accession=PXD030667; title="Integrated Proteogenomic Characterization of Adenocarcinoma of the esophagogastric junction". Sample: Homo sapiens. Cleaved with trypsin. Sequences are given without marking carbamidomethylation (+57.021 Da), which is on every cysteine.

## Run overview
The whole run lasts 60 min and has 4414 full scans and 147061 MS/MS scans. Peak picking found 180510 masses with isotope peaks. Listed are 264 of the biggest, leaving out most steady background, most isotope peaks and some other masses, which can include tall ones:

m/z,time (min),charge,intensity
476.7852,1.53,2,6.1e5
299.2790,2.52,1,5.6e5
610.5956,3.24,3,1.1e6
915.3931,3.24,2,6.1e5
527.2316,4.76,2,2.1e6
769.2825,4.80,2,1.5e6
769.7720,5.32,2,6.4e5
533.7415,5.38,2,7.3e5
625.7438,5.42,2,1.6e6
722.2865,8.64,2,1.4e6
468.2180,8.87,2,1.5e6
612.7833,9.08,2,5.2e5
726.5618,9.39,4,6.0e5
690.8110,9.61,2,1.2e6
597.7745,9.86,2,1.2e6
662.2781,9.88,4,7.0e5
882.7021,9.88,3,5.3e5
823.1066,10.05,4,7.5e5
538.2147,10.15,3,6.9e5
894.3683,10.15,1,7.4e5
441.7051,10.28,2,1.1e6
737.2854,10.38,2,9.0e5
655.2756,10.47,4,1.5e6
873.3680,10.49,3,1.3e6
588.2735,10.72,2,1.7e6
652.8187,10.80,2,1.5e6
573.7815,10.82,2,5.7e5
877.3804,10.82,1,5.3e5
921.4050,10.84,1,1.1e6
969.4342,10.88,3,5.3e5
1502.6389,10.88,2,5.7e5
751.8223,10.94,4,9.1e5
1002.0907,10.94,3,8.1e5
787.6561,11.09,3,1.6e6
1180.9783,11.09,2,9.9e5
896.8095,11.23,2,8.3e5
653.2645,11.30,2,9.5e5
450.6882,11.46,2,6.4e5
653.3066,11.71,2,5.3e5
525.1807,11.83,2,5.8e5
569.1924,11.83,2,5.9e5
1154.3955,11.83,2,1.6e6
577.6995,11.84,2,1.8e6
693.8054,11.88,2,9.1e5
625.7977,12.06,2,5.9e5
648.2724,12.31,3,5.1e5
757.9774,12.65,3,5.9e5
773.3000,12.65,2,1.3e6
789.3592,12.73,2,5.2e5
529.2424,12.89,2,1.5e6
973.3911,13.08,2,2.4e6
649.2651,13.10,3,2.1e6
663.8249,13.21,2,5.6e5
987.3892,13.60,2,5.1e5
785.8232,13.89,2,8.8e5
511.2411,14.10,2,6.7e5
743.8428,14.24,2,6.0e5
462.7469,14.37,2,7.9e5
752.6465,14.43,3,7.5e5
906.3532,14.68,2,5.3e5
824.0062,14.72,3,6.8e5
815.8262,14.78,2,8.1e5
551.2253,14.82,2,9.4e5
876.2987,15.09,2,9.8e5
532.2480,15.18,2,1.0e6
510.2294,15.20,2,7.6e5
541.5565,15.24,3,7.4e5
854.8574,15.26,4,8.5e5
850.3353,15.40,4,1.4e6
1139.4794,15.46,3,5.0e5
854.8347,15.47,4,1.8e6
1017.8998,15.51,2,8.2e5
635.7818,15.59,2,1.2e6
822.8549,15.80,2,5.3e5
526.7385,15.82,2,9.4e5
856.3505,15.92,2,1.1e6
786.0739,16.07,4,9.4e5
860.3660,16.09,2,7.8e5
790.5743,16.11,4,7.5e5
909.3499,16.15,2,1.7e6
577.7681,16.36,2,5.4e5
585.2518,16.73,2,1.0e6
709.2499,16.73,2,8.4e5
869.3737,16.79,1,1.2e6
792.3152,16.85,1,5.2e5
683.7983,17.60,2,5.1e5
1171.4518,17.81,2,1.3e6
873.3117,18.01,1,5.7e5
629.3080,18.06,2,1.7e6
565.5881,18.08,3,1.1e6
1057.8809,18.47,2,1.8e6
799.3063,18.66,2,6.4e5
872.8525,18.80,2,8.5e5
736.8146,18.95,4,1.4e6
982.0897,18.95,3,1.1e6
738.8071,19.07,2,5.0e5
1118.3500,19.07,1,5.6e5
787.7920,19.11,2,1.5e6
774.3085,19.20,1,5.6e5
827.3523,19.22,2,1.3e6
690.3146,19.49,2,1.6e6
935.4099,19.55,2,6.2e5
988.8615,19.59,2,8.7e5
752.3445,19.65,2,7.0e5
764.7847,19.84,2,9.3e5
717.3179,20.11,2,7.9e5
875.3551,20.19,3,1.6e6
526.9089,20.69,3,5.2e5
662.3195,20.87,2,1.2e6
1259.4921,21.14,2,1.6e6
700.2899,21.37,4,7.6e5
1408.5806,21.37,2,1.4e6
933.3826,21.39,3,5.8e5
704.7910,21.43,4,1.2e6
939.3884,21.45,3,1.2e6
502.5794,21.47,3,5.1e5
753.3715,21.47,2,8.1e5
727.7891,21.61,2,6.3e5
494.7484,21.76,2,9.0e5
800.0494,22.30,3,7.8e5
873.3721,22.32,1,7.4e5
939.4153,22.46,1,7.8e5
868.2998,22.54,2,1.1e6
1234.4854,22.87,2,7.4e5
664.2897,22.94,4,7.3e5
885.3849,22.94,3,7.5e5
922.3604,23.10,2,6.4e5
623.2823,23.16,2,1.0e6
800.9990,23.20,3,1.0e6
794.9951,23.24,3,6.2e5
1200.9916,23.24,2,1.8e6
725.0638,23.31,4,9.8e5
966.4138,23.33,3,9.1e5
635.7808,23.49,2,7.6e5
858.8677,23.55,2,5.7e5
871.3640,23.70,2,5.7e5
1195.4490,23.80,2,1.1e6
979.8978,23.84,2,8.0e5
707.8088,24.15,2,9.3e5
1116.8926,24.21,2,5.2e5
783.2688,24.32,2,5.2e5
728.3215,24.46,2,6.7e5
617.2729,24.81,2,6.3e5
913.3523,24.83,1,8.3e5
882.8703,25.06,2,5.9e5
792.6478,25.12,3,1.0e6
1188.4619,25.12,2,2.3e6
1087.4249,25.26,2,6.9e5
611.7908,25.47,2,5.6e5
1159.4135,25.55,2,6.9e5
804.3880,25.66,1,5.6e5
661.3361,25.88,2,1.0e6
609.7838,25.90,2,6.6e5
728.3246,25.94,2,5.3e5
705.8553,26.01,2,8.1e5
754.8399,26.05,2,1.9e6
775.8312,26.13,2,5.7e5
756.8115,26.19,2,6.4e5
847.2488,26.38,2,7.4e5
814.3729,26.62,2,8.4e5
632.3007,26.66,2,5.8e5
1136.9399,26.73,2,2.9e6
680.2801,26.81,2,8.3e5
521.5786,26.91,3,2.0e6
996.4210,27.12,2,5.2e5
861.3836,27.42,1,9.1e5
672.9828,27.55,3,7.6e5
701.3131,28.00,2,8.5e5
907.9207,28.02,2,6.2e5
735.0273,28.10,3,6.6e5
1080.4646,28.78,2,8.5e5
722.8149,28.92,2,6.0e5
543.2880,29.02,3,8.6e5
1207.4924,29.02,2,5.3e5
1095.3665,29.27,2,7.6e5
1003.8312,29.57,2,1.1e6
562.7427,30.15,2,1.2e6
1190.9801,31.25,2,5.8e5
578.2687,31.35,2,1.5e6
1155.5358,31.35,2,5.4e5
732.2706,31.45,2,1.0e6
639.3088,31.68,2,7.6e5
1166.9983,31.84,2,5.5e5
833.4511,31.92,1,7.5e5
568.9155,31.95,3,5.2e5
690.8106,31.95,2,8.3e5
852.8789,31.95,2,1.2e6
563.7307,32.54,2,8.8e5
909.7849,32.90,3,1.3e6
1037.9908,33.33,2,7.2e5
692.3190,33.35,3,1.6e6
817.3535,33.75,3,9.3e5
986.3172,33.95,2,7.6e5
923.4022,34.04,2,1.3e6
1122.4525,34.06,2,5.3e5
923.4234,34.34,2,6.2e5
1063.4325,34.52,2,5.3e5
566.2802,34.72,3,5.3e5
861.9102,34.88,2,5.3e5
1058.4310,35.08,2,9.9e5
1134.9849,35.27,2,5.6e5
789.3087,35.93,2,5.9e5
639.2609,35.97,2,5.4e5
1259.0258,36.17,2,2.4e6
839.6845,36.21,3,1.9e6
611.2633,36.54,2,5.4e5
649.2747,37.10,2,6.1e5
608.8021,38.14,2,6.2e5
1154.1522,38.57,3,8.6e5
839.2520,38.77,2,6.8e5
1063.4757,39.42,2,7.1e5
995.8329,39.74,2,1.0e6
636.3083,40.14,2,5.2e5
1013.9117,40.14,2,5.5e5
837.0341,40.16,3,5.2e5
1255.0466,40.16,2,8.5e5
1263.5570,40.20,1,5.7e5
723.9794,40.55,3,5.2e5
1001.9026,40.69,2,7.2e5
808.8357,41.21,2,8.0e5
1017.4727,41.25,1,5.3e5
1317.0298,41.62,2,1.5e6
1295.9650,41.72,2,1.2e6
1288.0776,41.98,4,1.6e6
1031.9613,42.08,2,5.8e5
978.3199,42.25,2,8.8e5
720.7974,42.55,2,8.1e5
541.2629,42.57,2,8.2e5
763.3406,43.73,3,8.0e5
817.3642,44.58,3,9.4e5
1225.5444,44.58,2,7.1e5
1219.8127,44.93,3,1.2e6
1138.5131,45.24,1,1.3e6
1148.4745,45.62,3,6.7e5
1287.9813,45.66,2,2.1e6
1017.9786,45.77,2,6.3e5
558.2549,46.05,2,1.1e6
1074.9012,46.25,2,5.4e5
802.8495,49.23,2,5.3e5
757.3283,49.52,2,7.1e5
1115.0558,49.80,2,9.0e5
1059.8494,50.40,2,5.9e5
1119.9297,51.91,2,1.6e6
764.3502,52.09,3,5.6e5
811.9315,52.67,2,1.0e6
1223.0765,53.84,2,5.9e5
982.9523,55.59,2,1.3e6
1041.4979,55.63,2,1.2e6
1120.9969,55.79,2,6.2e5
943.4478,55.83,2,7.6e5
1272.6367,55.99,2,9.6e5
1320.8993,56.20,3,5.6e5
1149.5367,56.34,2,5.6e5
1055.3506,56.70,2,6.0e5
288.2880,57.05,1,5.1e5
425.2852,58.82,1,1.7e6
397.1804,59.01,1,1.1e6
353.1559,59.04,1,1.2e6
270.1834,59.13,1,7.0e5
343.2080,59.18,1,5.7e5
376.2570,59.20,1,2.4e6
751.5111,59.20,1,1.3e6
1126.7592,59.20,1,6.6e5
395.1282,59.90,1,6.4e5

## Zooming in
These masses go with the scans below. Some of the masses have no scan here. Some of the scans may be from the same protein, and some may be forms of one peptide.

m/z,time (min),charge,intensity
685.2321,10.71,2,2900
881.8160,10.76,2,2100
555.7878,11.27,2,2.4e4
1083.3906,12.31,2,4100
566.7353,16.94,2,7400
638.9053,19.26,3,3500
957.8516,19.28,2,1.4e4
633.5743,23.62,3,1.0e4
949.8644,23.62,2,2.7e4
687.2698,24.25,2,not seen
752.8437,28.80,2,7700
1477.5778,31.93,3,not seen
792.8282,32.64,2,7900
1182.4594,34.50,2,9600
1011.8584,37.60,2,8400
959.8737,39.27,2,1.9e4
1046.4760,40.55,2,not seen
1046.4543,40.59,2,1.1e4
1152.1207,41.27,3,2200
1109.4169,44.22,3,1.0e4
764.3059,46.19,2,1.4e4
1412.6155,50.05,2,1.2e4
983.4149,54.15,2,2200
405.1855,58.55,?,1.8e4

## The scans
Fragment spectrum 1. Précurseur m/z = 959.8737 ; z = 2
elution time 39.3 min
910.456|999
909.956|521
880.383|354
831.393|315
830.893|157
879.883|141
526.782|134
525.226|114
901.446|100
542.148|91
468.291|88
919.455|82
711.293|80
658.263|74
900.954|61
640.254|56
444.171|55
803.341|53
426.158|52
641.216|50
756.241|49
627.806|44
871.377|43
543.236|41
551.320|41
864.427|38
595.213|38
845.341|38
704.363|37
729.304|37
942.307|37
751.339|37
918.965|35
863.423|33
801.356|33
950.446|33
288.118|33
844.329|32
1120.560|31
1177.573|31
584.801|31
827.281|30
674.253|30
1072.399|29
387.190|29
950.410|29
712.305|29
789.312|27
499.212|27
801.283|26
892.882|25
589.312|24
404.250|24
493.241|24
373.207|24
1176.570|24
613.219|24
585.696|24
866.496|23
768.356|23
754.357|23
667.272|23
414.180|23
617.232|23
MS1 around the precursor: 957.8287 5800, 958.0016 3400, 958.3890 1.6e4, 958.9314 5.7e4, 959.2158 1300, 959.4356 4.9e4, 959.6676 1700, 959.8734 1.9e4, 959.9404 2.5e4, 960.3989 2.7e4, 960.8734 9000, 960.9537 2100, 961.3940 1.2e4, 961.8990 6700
Fragment assignments:
| m/z | ion |
|---|---|
| 542.148 | b(5)+ |
| 658.263 | b(7)-H3PO4+ |
| 444.171 | b(5)-H3PO4+ |
| 641.216 | b(6)+ |
| 756.241 | b(7)+ |
| 543.236 | b(6)-H3PO4+ |
| 729.304 | b(8)-H3PO4+ |
| 942.307 | b(9)+ |
| 844.329 | b(9)-H3PO4+ |
| 827.281 | b(8)+ |
| 589.312 | y(6)+ |
| 613.219 | a(6)+ |
Interpretation: TS[Phospho]ASDVDADNNCLGTEVA
Assignment confidence: 0.45
Not ruled out: TSAS[Phospho]DVDADNNCLGTEVA, probability 0.35; T[Phospho]SASDVDADNNCLGTEVA, probability 0.05

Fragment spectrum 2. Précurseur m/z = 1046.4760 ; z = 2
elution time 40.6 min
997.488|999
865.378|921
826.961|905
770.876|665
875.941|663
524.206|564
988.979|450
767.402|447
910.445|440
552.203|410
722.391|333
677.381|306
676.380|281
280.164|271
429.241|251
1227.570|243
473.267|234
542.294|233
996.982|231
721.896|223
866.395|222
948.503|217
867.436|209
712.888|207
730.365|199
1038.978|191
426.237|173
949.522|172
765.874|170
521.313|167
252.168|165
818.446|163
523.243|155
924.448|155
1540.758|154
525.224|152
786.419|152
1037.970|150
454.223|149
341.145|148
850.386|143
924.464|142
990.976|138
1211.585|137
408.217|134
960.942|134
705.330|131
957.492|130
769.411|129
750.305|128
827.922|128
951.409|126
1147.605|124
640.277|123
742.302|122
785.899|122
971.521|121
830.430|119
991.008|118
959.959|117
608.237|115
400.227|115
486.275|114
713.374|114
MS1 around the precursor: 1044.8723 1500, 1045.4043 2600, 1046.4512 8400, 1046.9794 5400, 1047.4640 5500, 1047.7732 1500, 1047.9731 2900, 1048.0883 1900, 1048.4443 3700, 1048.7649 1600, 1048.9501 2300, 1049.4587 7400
Fragment assignments:
| m/z | ion |
|---|---|
| 997.488 | precursor-H3PO4++ |
| 865.378 | y(8)+ |
| 826.961 | y(16)-H3PO4++ |
| 770.876 | y(14)++ |
| 875.941 | y(16)++ |
| 524.206 | a(5)+ |
| 767.402 | y(8)-H3PO4+ |
| 552.203 | b(5)+ |
| 1227.570 | b(11)+ |
| 473.267 | y(5)+ |
| 542.294 | y(6)-H3PO4+ |
| 867.436 | y(16)-NH3++ |
| 1540.758 | y(14)+ |
| 1037.970 | precursor-NH3++ |
| 454.223 | b(5)-H3PO4+ |
| 341.145 | b(4)-H3PO4+ |
| 750.305 | b(7)+ |
Interpretation: S[Phospho]SSPLPTVQLHPQS[Phospho]PTAGK
Assignment confidence: 0.55
Not ruled out: SSS[Phospho]PLPTVQLHPQS[Phospho]PTAGK, probability 0.30

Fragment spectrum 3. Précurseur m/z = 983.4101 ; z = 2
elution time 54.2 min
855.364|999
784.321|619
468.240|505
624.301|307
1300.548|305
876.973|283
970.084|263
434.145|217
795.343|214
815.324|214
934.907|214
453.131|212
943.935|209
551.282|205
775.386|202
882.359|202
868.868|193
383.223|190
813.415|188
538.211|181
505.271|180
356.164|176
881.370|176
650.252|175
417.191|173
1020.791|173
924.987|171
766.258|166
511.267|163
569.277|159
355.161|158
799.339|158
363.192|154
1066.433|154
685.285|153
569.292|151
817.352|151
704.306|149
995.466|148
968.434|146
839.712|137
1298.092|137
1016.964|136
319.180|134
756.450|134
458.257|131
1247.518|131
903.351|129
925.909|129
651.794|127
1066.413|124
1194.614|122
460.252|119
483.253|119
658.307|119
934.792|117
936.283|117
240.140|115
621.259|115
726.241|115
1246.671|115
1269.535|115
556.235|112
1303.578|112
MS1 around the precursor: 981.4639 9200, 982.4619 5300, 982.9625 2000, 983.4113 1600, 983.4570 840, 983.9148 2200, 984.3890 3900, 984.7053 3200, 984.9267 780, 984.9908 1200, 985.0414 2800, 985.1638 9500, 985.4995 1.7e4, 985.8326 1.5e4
Fragment assignments:
| m/z | ion |
|---|---|
| 855.364 | y(7)+ |
| 784.321 | y(6)+ |
| 468.240 | b(5)-H3PO4+ |
| 624.301 | y(5)+ |
| 453.131 | b(4)+ |
| 355.161 | b(4)-H3PO4+ |
| 363.192 | y(3)+ |
| 1066.433 | y(9)-NH3+ |
| 569.292 | b(6)-H3PO4+ |
| 968.434 | y(8)+ |
Interpretation: S[Phospho]LGDLTSEDIACNFESK
Assignment confidence: 0.95
Not ruled out: none found

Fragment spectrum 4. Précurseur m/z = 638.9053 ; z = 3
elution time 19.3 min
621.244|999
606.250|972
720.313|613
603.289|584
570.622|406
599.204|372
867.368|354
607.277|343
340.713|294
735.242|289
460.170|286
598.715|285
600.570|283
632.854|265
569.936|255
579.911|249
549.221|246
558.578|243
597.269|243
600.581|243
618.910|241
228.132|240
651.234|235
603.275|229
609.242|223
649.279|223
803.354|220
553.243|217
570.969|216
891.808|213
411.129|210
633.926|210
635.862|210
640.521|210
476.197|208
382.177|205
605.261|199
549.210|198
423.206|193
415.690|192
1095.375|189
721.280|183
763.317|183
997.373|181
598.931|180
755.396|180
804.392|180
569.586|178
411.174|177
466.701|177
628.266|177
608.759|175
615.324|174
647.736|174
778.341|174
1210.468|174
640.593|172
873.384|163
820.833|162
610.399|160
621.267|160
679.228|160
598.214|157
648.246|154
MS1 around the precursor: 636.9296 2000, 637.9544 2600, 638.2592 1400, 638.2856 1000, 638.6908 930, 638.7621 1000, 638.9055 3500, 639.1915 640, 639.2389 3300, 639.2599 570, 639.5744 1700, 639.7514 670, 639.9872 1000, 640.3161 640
Fragment assignments:
| m/z | ion |
|---|---|
| 621.244 | y(5)+ |
| 606.250 | precursor-H3PO4+++ |
| 720.313 | y(6)+ |
| 867.368 | y(7)+ |
| 460.170 | b(7)++ |
| 549.221 | b(9)-H3PO4++ |
| 803.354 | y(7)-CH4SO+ |
| 423.206 | b(3)+ |
| 411.174 | b(7)-H3PO4++ |
| 647.736 | b(10)++ |
| 1210.468 | y(10)+ |
| 598.214 | b(9)++ |
Interpretation: HREDS[Phospho]DVEM[Oxidation]VEDDSR
Assignment confidence: 0.90
Not ruled out: none found

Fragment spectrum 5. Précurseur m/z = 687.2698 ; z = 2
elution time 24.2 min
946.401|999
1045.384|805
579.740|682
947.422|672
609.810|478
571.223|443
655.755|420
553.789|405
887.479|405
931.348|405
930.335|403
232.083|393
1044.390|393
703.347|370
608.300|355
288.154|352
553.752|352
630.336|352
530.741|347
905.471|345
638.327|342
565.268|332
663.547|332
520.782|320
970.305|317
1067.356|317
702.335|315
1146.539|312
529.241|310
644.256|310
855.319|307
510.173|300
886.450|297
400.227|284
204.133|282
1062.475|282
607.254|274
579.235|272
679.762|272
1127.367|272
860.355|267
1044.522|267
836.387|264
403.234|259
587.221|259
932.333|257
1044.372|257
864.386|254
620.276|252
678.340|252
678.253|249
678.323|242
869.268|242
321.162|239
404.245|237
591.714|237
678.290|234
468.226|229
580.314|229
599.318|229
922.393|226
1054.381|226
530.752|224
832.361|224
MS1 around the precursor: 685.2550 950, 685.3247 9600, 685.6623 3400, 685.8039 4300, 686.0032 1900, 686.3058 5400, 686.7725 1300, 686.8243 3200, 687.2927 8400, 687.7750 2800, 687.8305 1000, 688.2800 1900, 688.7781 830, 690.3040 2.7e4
Fragment assignments:
| m/z | ion |
|---|---|
| 946.401 | y(9)-H3PO4+ |
| 930.335 | y(8)+ |
| 1044.390 | y(9)+ |
| 970.305 | b(8)+ |
| 204.133 | y(2)+ |
| 579.235 | y(10)++ |
| 404.245 | y(4)+ |
| 832.361 | y(8)-H3PO4+ |
Interpretation: SEINS[Phospho]DDELSGK
Assignment confidence: 0.50
Not ruled out: SEINSDDELS[Phospho]GK, probability 0.25

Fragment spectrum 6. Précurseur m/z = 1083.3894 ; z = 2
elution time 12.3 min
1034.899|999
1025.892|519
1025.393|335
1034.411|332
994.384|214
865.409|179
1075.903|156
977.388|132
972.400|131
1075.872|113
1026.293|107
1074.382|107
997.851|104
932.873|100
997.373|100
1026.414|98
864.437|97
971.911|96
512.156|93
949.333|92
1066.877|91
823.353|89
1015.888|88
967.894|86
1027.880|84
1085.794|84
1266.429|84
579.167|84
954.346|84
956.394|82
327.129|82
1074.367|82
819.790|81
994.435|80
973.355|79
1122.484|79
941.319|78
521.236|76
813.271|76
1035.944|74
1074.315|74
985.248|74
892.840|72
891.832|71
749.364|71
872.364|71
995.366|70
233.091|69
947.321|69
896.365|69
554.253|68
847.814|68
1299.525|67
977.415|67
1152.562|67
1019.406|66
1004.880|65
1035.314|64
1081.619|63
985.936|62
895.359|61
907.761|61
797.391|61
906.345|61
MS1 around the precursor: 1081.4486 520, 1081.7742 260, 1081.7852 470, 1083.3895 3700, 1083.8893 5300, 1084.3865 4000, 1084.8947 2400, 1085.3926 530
Fragment assignments:
| m/z | ion |
|---|---|
| 1034.411 | precursor-H3PO4++ |
| 1026.293 | b(8)-H2O+ |
| 1074.382 | precursor-H2O++ |
| 1122.484 | y(10)+ |
| 749.364 | y(7)+ |
Interpretation: S[Phospho]KS[Phospho]YSTDDEEDTQQSTGK
Assignment confidence: 0.20
Not ruled out: S[Phospho]KSYS[Phospho]TDDEEDTQQSTGK, probability 0.15; S[Phospho]KSY[Phospho]STDDEEDTQQSTGK, probability 0.10; S[Phospho]KSYST[Phospho]DDEEDTQQSTGK, probability 0.10

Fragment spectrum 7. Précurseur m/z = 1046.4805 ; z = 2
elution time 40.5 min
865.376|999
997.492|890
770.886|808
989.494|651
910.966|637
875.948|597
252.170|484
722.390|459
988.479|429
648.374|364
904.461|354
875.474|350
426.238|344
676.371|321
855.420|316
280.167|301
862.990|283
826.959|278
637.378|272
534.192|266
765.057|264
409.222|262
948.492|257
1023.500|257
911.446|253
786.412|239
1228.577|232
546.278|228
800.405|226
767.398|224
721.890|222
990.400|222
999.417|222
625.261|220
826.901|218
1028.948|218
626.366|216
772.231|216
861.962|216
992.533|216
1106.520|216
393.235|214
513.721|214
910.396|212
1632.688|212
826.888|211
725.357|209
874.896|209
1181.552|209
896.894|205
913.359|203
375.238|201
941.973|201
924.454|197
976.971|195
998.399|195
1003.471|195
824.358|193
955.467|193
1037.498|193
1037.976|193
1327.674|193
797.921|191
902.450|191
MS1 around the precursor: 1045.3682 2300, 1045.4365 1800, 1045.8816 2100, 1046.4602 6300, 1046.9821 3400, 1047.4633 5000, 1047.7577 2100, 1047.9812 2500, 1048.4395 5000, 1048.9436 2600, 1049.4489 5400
Fragment assignments:
| m/z | ion |
|---|---|
| 865.376 | y(8)+ |
| 997.492 | precursor-H3PO4++ |
| 770.886 | y(14)++ |
| 910.966 | y(17)-NH3++ |
| 875.948 | y(16)++ |
| 904.461 | y(9)-H3PO4+ |
| 426.238 | int(PTVQ) |
| 826.959 | y(16)-H3PO4++ |
| 534.192 | b(5)-H2O+ |
| 767.398 | y(8)-H3PO4+ |
| 721.890 | y(14)-H3PO4++ |
| 992.533 | b(10)-H3PO4+ |
| 924.454 | b(18)-H3PO4++ |
| 1037.976 | precursor-NH3++ |
Interpretation: S[Phospho]SSPLPTVQLHPQS[Phospho]PTAGK
Assignment confidence: 0.55
Not ruled out: S[Phospho]SSPLPTVQLHPQSPT[Phospho]AGK, probability 0.25; SSS[Phospho]PLPTVQLHPQS[Phospho]PTAGK, probability 0.05

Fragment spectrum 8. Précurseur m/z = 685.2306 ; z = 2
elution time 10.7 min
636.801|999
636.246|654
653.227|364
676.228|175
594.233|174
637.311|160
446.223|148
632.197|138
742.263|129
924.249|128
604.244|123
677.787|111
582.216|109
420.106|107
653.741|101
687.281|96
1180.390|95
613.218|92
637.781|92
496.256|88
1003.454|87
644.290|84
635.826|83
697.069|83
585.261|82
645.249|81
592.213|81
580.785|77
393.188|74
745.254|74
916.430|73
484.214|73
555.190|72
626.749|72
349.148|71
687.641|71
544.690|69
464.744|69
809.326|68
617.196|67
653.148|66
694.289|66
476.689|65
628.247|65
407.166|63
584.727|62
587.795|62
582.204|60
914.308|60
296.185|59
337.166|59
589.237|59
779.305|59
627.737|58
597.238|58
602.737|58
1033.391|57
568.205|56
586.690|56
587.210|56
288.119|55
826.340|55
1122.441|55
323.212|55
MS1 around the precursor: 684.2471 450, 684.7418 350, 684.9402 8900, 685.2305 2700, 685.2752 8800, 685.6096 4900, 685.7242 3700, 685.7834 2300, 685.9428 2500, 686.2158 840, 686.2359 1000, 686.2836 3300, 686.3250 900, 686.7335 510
Fragment assignments:
| m/z | ion |
|---|---|
| 636.246 | precursor-H3PO4++ |
| 676.228 | precursor-H2O++ |
| 446.223 | y(4)+ |
| 742.263 | y(6)+ |
| 924.249 | b(7)+ |
| 420.106 | b(3)+ |
| 613.218 | y(5)+ |
| 644.290 | y(6)-H3PO4+ |
Interpretation: [Acetyl]-M[Oxidation]DDAHES[Phospho]PSDK
Assignment confidence: 0.98
Not ruled out: none found

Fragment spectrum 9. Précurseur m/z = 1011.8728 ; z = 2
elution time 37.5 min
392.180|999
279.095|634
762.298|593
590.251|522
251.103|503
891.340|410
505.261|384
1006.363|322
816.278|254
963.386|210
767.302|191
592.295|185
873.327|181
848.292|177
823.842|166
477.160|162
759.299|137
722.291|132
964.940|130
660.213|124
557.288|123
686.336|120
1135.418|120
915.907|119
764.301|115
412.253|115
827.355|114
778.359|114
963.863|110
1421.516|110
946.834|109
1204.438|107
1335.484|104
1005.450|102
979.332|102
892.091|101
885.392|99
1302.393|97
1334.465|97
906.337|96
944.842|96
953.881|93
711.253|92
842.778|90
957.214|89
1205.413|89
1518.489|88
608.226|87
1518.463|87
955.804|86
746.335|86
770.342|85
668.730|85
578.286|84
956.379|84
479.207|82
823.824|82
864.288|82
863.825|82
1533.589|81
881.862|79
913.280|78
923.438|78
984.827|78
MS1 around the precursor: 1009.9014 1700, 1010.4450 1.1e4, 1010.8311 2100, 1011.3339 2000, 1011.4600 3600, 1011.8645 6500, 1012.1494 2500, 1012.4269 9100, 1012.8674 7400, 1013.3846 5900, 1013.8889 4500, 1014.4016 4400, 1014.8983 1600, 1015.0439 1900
Fragment assignments:
| m/z | ion |
|---|---|
| 392.180 | b(3)+ |
| 279.095 | b(2)+ |
| 762.298 | y(7)+ |
| 590.251 | y(5)+ |
| 251.103 | a(2)+ |
| 891.340 | y(8)+ |
| 505.261 | b(4)+ |
| 1006.363 | y(9)+ |
| 816.278 | y(14)++ |
| 767.302 | y(14)-H3PO4++ |
| 592.295 | b(5)+ |
| 873.327 | y(8)-H2O+ |
| 823.842 | y(15)-H3PO4++ |
| 1135.418 | y(10)+ |
| 1204.438 | y(11)-H3PO4+ |
| 1302.393 | y(11)+ |
| 1518.489 | y(13)+ |
| 863.825 | y(15)-H2O++ |
| 1533.589 | y(14)-H3PO4+ |
Interpretation: DYLLSES[Phospho]EDEGDNDGER
Assignment confidence: 0.98
Not ruled out: none found

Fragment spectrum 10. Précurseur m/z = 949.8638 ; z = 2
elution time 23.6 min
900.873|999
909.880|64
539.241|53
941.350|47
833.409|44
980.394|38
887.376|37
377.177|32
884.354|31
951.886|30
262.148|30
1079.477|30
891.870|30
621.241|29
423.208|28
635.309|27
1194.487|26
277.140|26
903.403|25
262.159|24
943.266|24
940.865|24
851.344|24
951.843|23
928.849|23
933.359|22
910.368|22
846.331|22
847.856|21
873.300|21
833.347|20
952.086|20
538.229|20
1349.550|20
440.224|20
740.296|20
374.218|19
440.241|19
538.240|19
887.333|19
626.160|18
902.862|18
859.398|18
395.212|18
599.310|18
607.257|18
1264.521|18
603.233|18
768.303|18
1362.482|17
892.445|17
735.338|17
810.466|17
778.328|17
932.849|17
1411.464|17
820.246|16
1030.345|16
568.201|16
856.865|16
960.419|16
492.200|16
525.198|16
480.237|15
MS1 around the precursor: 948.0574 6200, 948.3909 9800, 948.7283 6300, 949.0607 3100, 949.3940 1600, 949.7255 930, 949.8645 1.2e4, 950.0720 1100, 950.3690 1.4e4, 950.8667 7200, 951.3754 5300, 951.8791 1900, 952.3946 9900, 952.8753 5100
Relative to scan 4, the neutral mass is about 15.98 Da lighter. The peaks in common include scan 4's b(3)+ and y(5)+. Moved by the same mass: that scan's y(10)+ to 1194.487.
Fragment assignments:
| m/z | ion |
|---|---|
| 900.873 | precursor-H3PO4++ |
| 941.350 | precursor-NH3++ |
| 980.394 | y(8)+ |
| 377.177 | y(3)+ |
| 262.148 | y(2)+ |
| 1079.477 | y(9)+ |
| 621.241 | y(5)+ |
| 423.208 | b(3)+ |
| 1194.487 | y(10)+ |
| 277.140 | b(2)-NH3+ |
| 940.865 | precursor-H2O++ |
| 851.344 | y(7)+ |
| 833.347 | y(7)-H2O+ |
| 538.240 | b(4)+ |
| 395.212 | a(3)+ |
| 607.257 | b(5)-H3PO4+ |
| 603.233 | y(5)-H2O+ |
| 820.246 | b(6)+ |
| 1030.345 | b(8)-H2O+ |
| 492.200 | y(4)+ |
Interpretation: HREDS[Phospho]DVEMVEDDSR
Assignment confidence: 0.99
Not ruled out: none found

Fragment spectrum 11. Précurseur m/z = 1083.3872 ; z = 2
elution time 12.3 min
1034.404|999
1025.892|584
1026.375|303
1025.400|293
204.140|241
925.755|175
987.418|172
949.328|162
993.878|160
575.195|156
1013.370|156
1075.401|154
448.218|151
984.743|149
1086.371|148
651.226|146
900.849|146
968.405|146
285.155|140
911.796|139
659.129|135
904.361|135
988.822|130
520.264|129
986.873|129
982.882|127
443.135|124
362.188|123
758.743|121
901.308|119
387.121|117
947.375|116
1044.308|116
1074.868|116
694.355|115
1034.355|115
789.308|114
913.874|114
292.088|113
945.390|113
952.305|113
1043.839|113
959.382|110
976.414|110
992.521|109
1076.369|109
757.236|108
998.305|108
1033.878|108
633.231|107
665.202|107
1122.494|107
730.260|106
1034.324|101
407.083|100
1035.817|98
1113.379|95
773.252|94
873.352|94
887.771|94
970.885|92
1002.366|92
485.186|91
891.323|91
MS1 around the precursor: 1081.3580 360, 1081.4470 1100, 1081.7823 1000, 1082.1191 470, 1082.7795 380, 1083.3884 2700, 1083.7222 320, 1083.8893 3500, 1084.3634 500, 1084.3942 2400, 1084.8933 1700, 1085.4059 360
Fragment assignments:
| m/z | ion |
|---|---|
| 1034.404 | precursor-H3PO4++ |
| 448.218 | b(4)-H3PO4+ |
| 285.155 | b(3)-H3PO4+ |
| 520.264 | y(5)+ |
| 1044.308 | b(8)+ |
| 1074.868 | precursor-NH3++ |
| 976.414 | y(9)-NH3+ |
| 633.231 | b(5)+ |
| 1122.494 | y(10)+ |
Interpretation: S[Phospho]KSYST[Phospho]DDEEDTQQSTGK
Assignment confidence: 0.45
Not ruled out: S[Phospho]KSYS[Phospho]TDDEEDTQQSTGK, probability 0.25; SKS[Phospho]YST[Phospho]DDEEDTQQSTGK, probability 0.10

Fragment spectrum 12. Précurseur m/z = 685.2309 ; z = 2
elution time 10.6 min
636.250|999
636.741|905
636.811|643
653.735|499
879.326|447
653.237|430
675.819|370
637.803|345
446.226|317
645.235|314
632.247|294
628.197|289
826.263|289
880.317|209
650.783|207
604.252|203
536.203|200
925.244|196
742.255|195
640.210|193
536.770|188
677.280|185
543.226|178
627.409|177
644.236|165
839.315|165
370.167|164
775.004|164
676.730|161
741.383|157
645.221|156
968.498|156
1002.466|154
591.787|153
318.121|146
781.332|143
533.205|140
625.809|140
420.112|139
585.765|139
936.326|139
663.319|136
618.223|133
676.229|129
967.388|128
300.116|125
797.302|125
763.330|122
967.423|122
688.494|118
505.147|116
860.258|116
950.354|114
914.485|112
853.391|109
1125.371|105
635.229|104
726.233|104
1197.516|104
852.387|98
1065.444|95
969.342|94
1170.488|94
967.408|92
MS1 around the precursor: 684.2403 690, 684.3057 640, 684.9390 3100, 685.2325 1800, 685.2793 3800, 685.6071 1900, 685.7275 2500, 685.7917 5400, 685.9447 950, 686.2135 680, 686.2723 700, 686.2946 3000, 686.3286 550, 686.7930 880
The same precursor as scan 8 and at about the same time. Recurring here: that scan's b(3)+, y(4)+ and y(6)+.
Fragment assignments:
| m/z | ion |
|---|---|
| 636.250 | precursor-H3PO4++ |
| 653.735 | precursor-CH4SO++ isotope |
| 879.326 | y(7)+ |
| 653.237 | precursor-CH4SO++ |
| 446.226 | y(4)+ |
| 628.197 | b(5)+ |
| 826.263 | b(7)-H3PO4+ |
| 742.255 | y(6)+ |
| 676.730 | precursor-NH3++ |
| 781.332 | y(7)-H3PO4+ |
| 533.205 | y(9)++ |
| 420.112 | b(3)+ |
| 676.229 | precursor-H2O++ |
| 505.147 | int(AHES[Phospho]) |
| 950.354 | y(8)+ |
| 1125.371 | b(10)-H3PO4+ |
| 852.387 | y(8)-H3PO4+ |
| 967.408 | y(9)-H3PO4+ |
Interpretation: [Acetyl]-M[Oxidation]DDAHES[Phospho]PSDK
Assignment confidence: 0.99
Not ruled out: none found

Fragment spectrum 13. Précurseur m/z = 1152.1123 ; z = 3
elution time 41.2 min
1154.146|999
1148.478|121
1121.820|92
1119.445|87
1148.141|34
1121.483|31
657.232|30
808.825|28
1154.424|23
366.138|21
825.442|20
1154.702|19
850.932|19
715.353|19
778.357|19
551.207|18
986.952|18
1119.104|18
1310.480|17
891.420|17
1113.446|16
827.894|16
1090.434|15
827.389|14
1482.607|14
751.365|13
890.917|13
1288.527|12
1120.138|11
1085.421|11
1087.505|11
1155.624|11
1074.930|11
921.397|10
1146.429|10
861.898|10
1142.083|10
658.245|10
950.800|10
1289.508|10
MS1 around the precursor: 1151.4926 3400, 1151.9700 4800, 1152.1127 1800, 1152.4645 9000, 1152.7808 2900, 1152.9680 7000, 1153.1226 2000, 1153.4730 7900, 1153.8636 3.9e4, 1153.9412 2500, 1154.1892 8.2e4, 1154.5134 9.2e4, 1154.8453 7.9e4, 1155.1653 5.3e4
Fragment assignments:
| m/z | ion |
|---|---|
| 1119.445 | precursor-H3PO4+++ |
| 551.207 | y(4)+ |
| 827.894 | b(15)++ isotope |
| 1090.434 | b(19)++ |
| 827.389 | b(15)++ |
| 1146.429 | precursor-NH3+++ |
| 861.898 | b(16)-H3PO4++ |
| 950.800 | y(15)++ |
Interpretation: KLPYHLGDDAEEGEVS[Phospho]DEDS[Phospho]ADEIEDECK
Assignment confidence: 0.60
Not ruled out: none found

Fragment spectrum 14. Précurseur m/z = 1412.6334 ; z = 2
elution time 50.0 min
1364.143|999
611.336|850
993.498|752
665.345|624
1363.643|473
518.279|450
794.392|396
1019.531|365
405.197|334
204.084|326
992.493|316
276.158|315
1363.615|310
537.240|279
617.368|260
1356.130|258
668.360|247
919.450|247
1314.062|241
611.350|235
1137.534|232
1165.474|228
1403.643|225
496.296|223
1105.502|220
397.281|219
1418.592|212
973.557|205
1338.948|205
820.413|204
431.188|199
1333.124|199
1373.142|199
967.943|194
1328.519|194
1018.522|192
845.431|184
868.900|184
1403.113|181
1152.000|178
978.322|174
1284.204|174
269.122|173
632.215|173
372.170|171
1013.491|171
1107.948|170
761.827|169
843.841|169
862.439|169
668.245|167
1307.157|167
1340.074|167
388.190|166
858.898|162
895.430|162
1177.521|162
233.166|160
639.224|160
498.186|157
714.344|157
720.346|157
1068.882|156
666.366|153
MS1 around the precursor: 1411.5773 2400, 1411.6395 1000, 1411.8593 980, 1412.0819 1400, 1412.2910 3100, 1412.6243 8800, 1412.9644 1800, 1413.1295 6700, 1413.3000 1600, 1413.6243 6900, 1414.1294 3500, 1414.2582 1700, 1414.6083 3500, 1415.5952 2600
Fragment assignments:
| m/z | ion |
|---|---|
| 993.498 | y(8)+ isotope |
| 665.345 | y(5)+ |
| 518.279 | y(4)+ |
| 794.392 | y(6)+ |
| 405.197 | y(3)+ |
| 992.493 | y(8)+ |
| 276.158 | y(2)+ |
| 1363.615 | y(26)++ |
| 1403.643 | precursor-NH3++ |
| 1418.592 | y(12)+ |
| 1403.113 | precursor-H2O++ |
| 895.430 | y(7)+ |
Interpretation: PTLLANGGHGVEGSDT[Phospho]TGSPTEFLEEK isolated at M+1
Assignment confidence: 0.85
Not ruled out: none found

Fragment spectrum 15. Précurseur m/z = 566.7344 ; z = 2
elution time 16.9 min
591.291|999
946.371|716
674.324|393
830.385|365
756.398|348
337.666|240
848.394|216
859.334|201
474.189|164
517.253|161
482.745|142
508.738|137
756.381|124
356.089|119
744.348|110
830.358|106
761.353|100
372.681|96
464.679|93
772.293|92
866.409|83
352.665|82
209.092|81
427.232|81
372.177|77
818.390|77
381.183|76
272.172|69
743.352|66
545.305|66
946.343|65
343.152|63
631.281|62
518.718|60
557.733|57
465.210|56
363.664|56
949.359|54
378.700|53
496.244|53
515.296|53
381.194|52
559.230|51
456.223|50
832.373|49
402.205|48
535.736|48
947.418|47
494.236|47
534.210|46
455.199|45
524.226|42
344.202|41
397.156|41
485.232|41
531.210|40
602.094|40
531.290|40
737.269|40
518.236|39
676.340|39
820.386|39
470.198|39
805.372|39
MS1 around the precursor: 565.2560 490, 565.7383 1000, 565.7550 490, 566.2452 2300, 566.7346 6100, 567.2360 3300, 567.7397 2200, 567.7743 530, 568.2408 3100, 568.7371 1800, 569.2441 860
Fragment assignments:
| m/z | ion |
|---|---|
| 591.291 | y(5)+ |
| 946.371 | y(8)+ |
| 674.324 | y(6)-H3PO4+ |
| 337.666 | y(6)-H3PO4++ |
| 848.394 | y(8)-H3PO4+ |
| 859.334 | y(7)+ |
| 761.353 | y(7)-H3PO4+ |
| 464.679 | y(8)-H2O++ |
| 772.293 | y(6)+ |
| 381.183 | y(7)-H3PO4++ |
| 557.733 | precursor-H2O++ |
| 494.236 | y(4)+ |
Interpretation: SVSST[Phospho]PTMSR
Assignment confidence: 0.99
Not ruled out: none found

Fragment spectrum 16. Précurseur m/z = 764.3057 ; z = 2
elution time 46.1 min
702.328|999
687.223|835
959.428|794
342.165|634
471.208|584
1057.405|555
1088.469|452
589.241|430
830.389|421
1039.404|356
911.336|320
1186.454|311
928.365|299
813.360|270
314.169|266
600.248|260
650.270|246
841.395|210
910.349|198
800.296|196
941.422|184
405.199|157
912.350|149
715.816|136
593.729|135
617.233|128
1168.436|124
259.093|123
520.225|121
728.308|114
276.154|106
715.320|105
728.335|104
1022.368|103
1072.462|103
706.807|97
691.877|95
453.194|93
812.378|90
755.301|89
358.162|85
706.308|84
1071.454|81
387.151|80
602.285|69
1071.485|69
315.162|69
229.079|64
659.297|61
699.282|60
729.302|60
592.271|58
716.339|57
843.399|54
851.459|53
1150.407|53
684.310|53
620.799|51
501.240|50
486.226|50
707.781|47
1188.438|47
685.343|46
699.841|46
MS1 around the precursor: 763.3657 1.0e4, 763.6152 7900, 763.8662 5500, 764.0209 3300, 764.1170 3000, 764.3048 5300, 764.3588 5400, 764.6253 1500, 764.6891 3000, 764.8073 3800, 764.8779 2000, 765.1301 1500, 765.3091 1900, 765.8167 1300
Fragment assignments:
| m/z | ion |
|---|---|
| 702.328 | y(6)-H3PO4+ |
| 687.223 | y(5)+ |
| 959.428 | y(8)-H3PO4+ |
| 342.165 | b(3)+ |
| 471.208 | b(4)+ |
| 1057.405 | y(8)+ |
| 1088.469 | y(9)-H3PO4+ |
| 589.241 | y(5)-H3PO4+ |
| 830.389 | y(7)-H3PO4+ |
| 1039.404 | y(8)-H2O+ |
| 911.336 | y(7)-NH3+ |
| 1186.454 | y(9)+ |
| 928.365 | y(7)+ |
| 314.169 | a(3)+ |
| 600.248 | b(5)+ |
| 650.270 | y(10)++ |
| 841.395 | b(7)+ |
| 910.349 | y(7)-H2O+ |
| 800.296 | y(6)+ |
| 405.199 | y(3)+ |
| 715.816 | precursor-H3PO4++ isotope |
| 593.729 | y(9)++ |
| 1168.436 | y(9)-H2O+ |
| 259.093 | int(EE) |
| 520.225 | y(4)+ |
| 728.308 | b(6)+ |
| 276.154 | y(2)+ |
| 715.320 | precursor-H3PO4++ |
| 453.194 | b(4)-H2O+ |
| 755.301 | precursor-H2O++ |
| 358.162 | int(DLE) |
| 387.151 | int(EEQ) |
| 229.079 | b(2)+ |
| 707.781 | y(11)++ |
Interpretation: [Acetyl]-ADLEEQLS[Phospho]DEEK
Assignment confidence: 0.99
Not ruled out: none found

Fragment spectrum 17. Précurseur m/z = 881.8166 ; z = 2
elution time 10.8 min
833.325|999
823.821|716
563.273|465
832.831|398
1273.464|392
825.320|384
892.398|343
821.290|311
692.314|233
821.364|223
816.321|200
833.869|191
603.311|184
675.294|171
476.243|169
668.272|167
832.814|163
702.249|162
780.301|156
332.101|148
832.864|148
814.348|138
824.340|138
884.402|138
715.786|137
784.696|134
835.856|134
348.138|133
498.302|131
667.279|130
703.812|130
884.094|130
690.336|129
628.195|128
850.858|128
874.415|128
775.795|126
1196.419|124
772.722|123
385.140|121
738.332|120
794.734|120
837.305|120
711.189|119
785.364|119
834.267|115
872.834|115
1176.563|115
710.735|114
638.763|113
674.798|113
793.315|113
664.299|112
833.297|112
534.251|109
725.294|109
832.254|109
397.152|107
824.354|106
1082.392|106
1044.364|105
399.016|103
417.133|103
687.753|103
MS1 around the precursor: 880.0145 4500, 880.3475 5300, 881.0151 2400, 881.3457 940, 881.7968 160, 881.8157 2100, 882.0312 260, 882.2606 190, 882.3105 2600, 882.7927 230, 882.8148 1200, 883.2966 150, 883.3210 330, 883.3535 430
Fragment assignments:
| m/z | ion |
|---|---|
| 563.273 | y(6)+ |
| 832.831 | precursor-H3PO4++ |
| 892.398 | y(9)+ |
| 692.314 | y(7)+ |
| 821.364 | y(8)+ |
| 675.294 | y(7)-NH3+ |
| 476.243 | y(5)+ |
| 332.101 | b(3)+ |
| 667.279 | y(14)-H3PO4++ |
| 638.763 | y(13)-H3PO4++ |
| 687.753 | y(13)++ |
Interpretation: ESDGAS[Phospho]DEAEESGSQGK
Assignment confidence: 0.90
Not ruled out: none found

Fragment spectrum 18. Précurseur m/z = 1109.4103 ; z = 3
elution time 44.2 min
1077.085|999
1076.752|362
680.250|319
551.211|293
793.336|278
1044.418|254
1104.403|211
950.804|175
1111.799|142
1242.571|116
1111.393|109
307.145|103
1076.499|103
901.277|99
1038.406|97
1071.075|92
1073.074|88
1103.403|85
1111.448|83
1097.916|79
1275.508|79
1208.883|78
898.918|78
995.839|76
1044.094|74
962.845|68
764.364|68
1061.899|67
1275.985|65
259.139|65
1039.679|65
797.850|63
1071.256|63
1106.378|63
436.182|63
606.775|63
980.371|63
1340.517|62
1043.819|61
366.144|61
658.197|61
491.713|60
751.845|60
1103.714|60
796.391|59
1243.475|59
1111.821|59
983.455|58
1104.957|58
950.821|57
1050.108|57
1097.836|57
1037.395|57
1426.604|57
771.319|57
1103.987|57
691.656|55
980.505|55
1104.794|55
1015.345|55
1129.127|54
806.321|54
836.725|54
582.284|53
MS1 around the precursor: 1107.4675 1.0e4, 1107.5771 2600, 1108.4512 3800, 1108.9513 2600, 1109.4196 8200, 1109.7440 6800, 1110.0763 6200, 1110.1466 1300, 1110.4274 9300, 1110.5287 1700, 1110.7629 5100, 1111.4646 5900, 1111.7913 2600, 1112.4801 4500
Fragment assignments:
| m/z | ion |
|---|---|
| 1077.085 | precursor-H3PO4+++ isotope |
| 1076.752 | precursor-H3PO4+++ |
| 680.250 | y(5)+ |
| 551.211 | y(4)+ |
| 793.336 | y(6)+ |
| 950.804 | y(15)++ |
| 307.145 | y(2)+ |
| 901.277 | y(14)++ |
| 1103.403 | precursor-H2O+++ |
| 797.850 | b(15)-H3PO4++ |
| 436.182 | y(3)+ |
| 1043.819 | y(17)++ |
| 1103.714 | precursor-NH3+++ |
| 796.391 | b(7)+ |
| 1037.395 | y(8)+ |
| 1426.604 | b(13)+ |
| 1015.345 | y(16)++ |
Interpretation: LPYHLGDDAEEGEVS[Phospho]DEDS[Phospho]ADEIEDECK
Assignment confidence: 0.90
Not ruled out: none found

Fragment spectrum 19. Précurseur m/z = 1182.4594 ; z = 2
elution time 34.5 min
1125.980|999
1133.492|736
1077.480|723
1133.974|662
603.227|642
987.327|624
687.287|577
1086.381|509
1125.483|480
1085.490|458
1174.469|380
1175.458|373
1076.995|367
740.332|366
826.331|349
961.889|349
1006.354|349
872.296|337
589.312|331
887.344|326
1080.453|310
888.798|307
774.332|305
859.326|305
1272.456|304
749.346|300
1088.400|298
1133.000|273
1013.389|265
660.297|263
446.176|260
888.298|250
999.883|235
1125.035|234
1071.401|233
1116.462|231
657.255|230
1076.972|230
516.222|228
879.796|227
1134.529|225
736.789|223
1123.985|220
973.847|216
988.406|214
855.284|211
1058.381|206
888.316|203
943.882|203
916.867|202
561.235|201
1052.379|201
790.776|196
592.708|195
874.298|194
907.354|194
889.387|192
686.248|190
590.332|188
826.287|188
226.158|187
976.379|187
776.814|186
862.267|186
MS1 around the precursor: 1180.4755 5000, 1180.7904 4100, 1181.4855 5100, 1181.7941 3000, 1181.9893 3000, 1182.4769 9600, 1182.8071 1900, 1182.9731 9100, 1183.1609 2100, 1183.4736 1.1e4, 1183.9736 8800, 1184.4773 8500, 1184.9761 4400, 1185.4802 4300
Fragment assignments:
| m/z | ion |
|---|---|
| 1133.492 | precursor-H3PO4++ |
| 987.327 | b(8)+ |
| 687.287 | b(6)-H3PO4+ |
| 1086.381 | b(9)+ |
| 1174.469 | b(11)-H3PO4+ |
| 872.296 | b(7)+ |
| 589.312 | y(6)+ |
| 888.798 | b(15)++ isotope |
| 774.332 | b(7)-H3PO4+ |
| 1272.456 | b(11)+ |
| 749.346 | y(7)+ |
| 1088.400 | b(19)++ |
| 446.176 | b(3)+ |
| 888.298 | b(15)++ |
| 879.796 | b(15)-NH3++ |
| 988.406 | b(9)-H3PO4+ |
| 855.284 | b(7)-NH3+ |
| 592.708 | b(10)-NH3++ |
Interpretation: ECRTS[Phospho]ASDVDADNNCLGTEVA
Assignment confidence: 0.50
Not ruled out: ECRTSAS[Phospho]DVDADNNCLGTEVA, probability 0.20; ECRT[Phospho]SASDVDADNNCLGTEVA, probability 0.20

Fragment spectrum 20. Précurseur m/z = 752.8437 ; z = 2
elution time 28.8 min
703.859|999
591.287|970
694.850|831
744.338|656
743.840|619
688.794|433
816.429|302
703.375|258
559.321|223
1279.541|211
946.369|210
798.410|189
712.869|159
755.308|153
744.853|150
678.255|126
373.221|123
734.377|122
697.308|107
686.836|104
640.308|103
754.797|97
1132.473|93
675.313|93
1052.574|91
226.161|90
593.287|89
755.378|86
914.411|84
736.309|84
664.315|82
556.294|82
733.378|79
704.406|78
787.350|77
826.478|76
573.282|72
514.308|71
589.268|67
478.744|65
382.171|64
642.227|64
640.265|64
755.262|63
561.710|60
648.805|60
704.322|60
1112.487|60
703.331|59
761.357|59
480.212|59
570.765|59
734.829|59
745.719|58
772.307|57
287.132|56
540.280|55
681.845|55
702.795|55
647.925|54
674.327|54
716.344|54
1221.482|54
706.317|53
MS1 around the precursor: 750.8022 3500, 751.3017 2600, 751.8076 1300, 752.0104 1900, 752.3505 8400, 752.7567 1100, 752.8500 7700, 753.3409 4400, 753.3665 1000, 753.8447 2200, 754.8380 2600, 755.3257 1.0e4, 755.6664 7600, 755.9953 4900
Compared with scan 15, this peptide measures about 372.22 Da heavier. Shared peaks include that scan's y(5)+, y(6)+ and y(8)+.
Fragment assignments:
| m/z | ion |
|---|---|
| 703.859 | precursor-H3PO4++ |
| 591.287 | y(5)+ |
| 744.338 | precursor-NH3++ |
| 743.840 | precursor-H2O++ |
| 688.794 | y(12)++ |
| 816.429 | b(8)-H3PO4+ |
| 559.321 | b(5)+ |
| 1279.541 | y(11)+ |
| 946.369 | y(8)+ |
| 373.221 | b(3)+ |
| 1132.473 | y(10)+ |
| 914.411 | b(8)+ |
| 733.378 | b(7)+ |
| 573.282 | y(5)-H2O+ |
| 640.265 | y(11)++ |
| 755.262 | y(6)-NH3+ |
| 1112.487 | b(10)+ |
| 761.357 | y(7)-H3PO4+ |
| 772.307 | y(6)+ |
| 674.327 | y(6)-H3PO4+ |
| 716.344 | b(7)-NH3+ |
Interpretation: KPFSVSST[Phospho]PTMSR
Assignment confidence: 0.95
Not ruled out: none found

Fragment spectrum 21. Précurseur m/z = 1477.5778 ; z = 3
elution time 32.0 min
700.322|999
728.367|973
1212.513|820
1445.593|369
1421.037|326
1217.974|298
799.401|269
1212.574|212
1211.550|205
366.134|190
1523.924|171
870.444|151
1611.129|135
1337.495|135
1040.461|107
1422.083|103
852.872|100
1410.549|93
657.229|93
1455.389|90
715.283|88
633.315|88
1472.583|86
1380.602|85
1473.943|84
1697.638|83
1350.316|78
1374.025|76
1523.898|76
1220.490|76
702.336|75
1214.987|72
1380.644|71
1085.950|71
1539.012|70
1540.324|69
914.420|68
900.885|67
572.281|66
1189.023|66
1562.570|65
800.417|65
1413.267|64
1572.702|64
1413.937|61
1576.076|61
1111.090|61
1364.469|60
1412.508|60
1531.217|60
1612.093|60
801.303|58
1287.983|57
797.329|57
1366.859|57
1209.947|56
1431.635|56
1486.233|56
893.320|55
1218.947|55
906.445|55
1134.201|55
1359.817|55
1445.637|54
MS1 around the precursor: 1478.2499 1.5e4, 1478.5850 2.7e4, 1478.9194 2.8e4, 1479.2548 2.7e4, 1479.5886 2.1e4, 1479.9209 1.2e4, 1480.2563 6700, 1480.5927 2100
Fragment assignments: -
Interpretation: no confident match

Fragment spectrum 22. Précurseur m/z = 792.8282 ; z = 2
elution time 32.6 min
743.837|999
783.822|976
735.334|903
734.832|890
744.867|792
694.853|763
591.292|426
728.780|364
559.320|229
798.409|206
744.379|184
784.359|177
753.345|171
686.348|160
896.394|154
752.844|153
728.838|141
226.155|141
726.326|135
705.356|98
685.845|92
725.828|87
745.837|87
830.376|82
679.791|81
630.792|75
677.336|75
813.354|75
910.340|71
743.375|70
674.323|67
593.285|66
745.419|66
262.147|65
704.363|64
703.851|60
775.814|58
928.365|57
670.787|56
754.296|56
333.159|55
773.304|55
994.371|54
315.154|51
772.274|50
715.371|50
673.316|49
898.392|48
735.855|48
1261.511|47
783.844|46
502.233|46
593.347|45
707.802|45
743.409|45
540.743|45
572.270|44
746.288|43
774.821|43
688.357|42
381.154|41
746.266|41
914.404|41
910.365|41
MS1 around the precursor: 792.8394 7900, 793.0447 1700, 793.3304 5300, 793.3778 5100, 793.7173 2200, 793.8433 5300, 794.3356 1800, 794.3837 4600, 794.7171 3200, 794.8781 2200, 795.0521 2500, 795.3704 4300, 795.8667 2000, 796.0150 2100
Relative to scan 20, this peptide measures about 79.97 Da heavier. Shared peaks include scan 20's b(5)+ and y(5)+. Shifted by that mass, divided by the ion's charge: scan 20's b(7)+ to 813.354, b(8)+ to 994.371, y(12)++ to 728.780.
Fragment assignments:
| m/z | ion |
|---|---|
| 743.837 | precursor-H3PO4++ |
| 783.822 | precursor-H2O++ |
| 591.292 | y(5)+ |
| 728.780 | y(12)++ |
| 559.320 | b(5)+ |
| 896.394 | b(8)-H3PO4+ |
| 226.155 | b(2)+ |
| 726.326 | b(6)+ |
| 679.791 | y(12)-H3PO4++ |
| 813.354 | b(7)+ |
| 674.323 | y(6)-H3PO4+ |
| 262.147 | y(2)+ |
| 928.365 | y(8)-H3PO4+ |
| 754.296 | y(6)-H2O+ |
| 994.371 | b(8)+ |
| 715.371 | b(7)-H3PO4+ |
| 1261.511 | y(11)-H3PO4+ |
Interpretation: KPFSVS[Phospho]ST[Phospho]PTMSR
Assignment confidence: 0.85
Not ruled out: KPFSVSS[Phospho]T[Phospho]PTMSR, probability 0.10

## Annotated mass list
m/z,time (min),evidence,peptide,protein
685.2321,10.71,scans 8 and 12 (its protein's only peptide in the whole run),[Acetyl]-M[Oxidation]DDAHES[Phospho]PSDK,TAF11 (rests on one peptide)
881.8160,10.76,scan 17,ESDGAS[Phospho]DEAEESGSQGK,PPM1B
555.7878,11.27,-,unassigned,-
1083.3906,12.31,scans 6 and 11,S[Phospho]KSYST[Phospho]DDEEDTQQSTGK (only a guess),"PLCH1, if the peptide is right"
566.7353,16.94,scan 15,SVSST[Phospho]PTMSR,TMF1
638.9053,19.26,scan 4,HREDS[Phospho]DVEM[Oxidation]VEDDSR,MLH1
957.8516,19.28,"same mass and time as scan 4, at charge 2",HREDS[Phospho]DVEM[Oxidation]VEDDSR,MLH1
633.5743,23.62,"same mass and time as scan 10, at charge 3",HREDS[Phospho]DVEMVEDDSR,MLH1
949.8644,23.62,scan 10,HREDS[Phospho]DVEMVEDDSR,MLH1
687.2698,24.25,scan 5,SEINS[Phospho]DDELSGK (only a guess),"TMF1, if the peptide is right"
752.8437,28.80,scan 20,KPFSVSST[Phospho]PTMSR,TMF1
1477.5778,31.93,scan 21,unassigned,-
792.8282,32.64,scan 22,KPFSVS[Phospho]ST[Phospho]PTMSR (site uncertain),TMF1
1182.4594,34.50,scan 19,ECRTS[Phospho]ASDVDADNNCLGTEVA (site uncertain),SEMA4A
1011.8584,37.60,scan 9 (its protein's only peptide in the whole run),DYLLSES[Phospho]EDEGDNDGER,UTP14A (rests on one peptide)
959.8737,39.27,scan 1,TS[Phospho]ASDVDADNNCLGTEVA (site uncertain),SEMA4A
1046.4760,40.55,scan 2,S[Phospho]SSPLPTVQLHPQS[Phospho]PTAGK (site uncertain),PCDH7
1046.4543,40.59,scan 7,S[Phospho]SSPLPTVQLHPQS[Phospho]PTAGK (site uncertain),PCDH7
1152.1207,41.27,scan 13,KLPYHLGDDAEEGEVS[Phospho]DEDS[Phospho]ADEIEDECK (uncertain),"PLCH1, if the peptide is right"
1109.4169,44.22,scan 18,LPYHLGDDAEEGEVS[Phospho]DEDS[Phospho]ADEIEDECK,PLCH1
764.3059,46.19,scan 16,[Acetyl]-ADLEEQLS[Phospho]DEEK,CAPZA2
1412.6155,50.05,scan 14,PTLLANGGHGVEGSDT[Phospho]TGSPTEFLEEK isolated at M+1,-
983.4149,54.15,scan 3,S[Phospho]LGDLTSEDIACNFESK,PLCH1
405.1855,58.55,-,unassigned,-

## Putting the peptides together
- Scans 1 and 19: 2 peptides of Semaphorin-4A (SEMA4A, Q9H3S1). These scans cover residues 741-761 of its 761 residues.
- Scans 3 and 18: 2 peptides of 1-phosphatidylinositol 4,5-bisphosphate phosphodiesterase eta-1 (PLCH1, Q4KWH8). These scans cover residues 446-473 and 1494-1510 of its 1693 residues. Scans 6, 11 and 13 may belong here too.
- Scans 15, 20 and 22: 2 peptides of TATA element modulatory factor (TMF1, P82094). These scans cover residues 922-934 of its 1093 residues. Scan 5 may belong here too.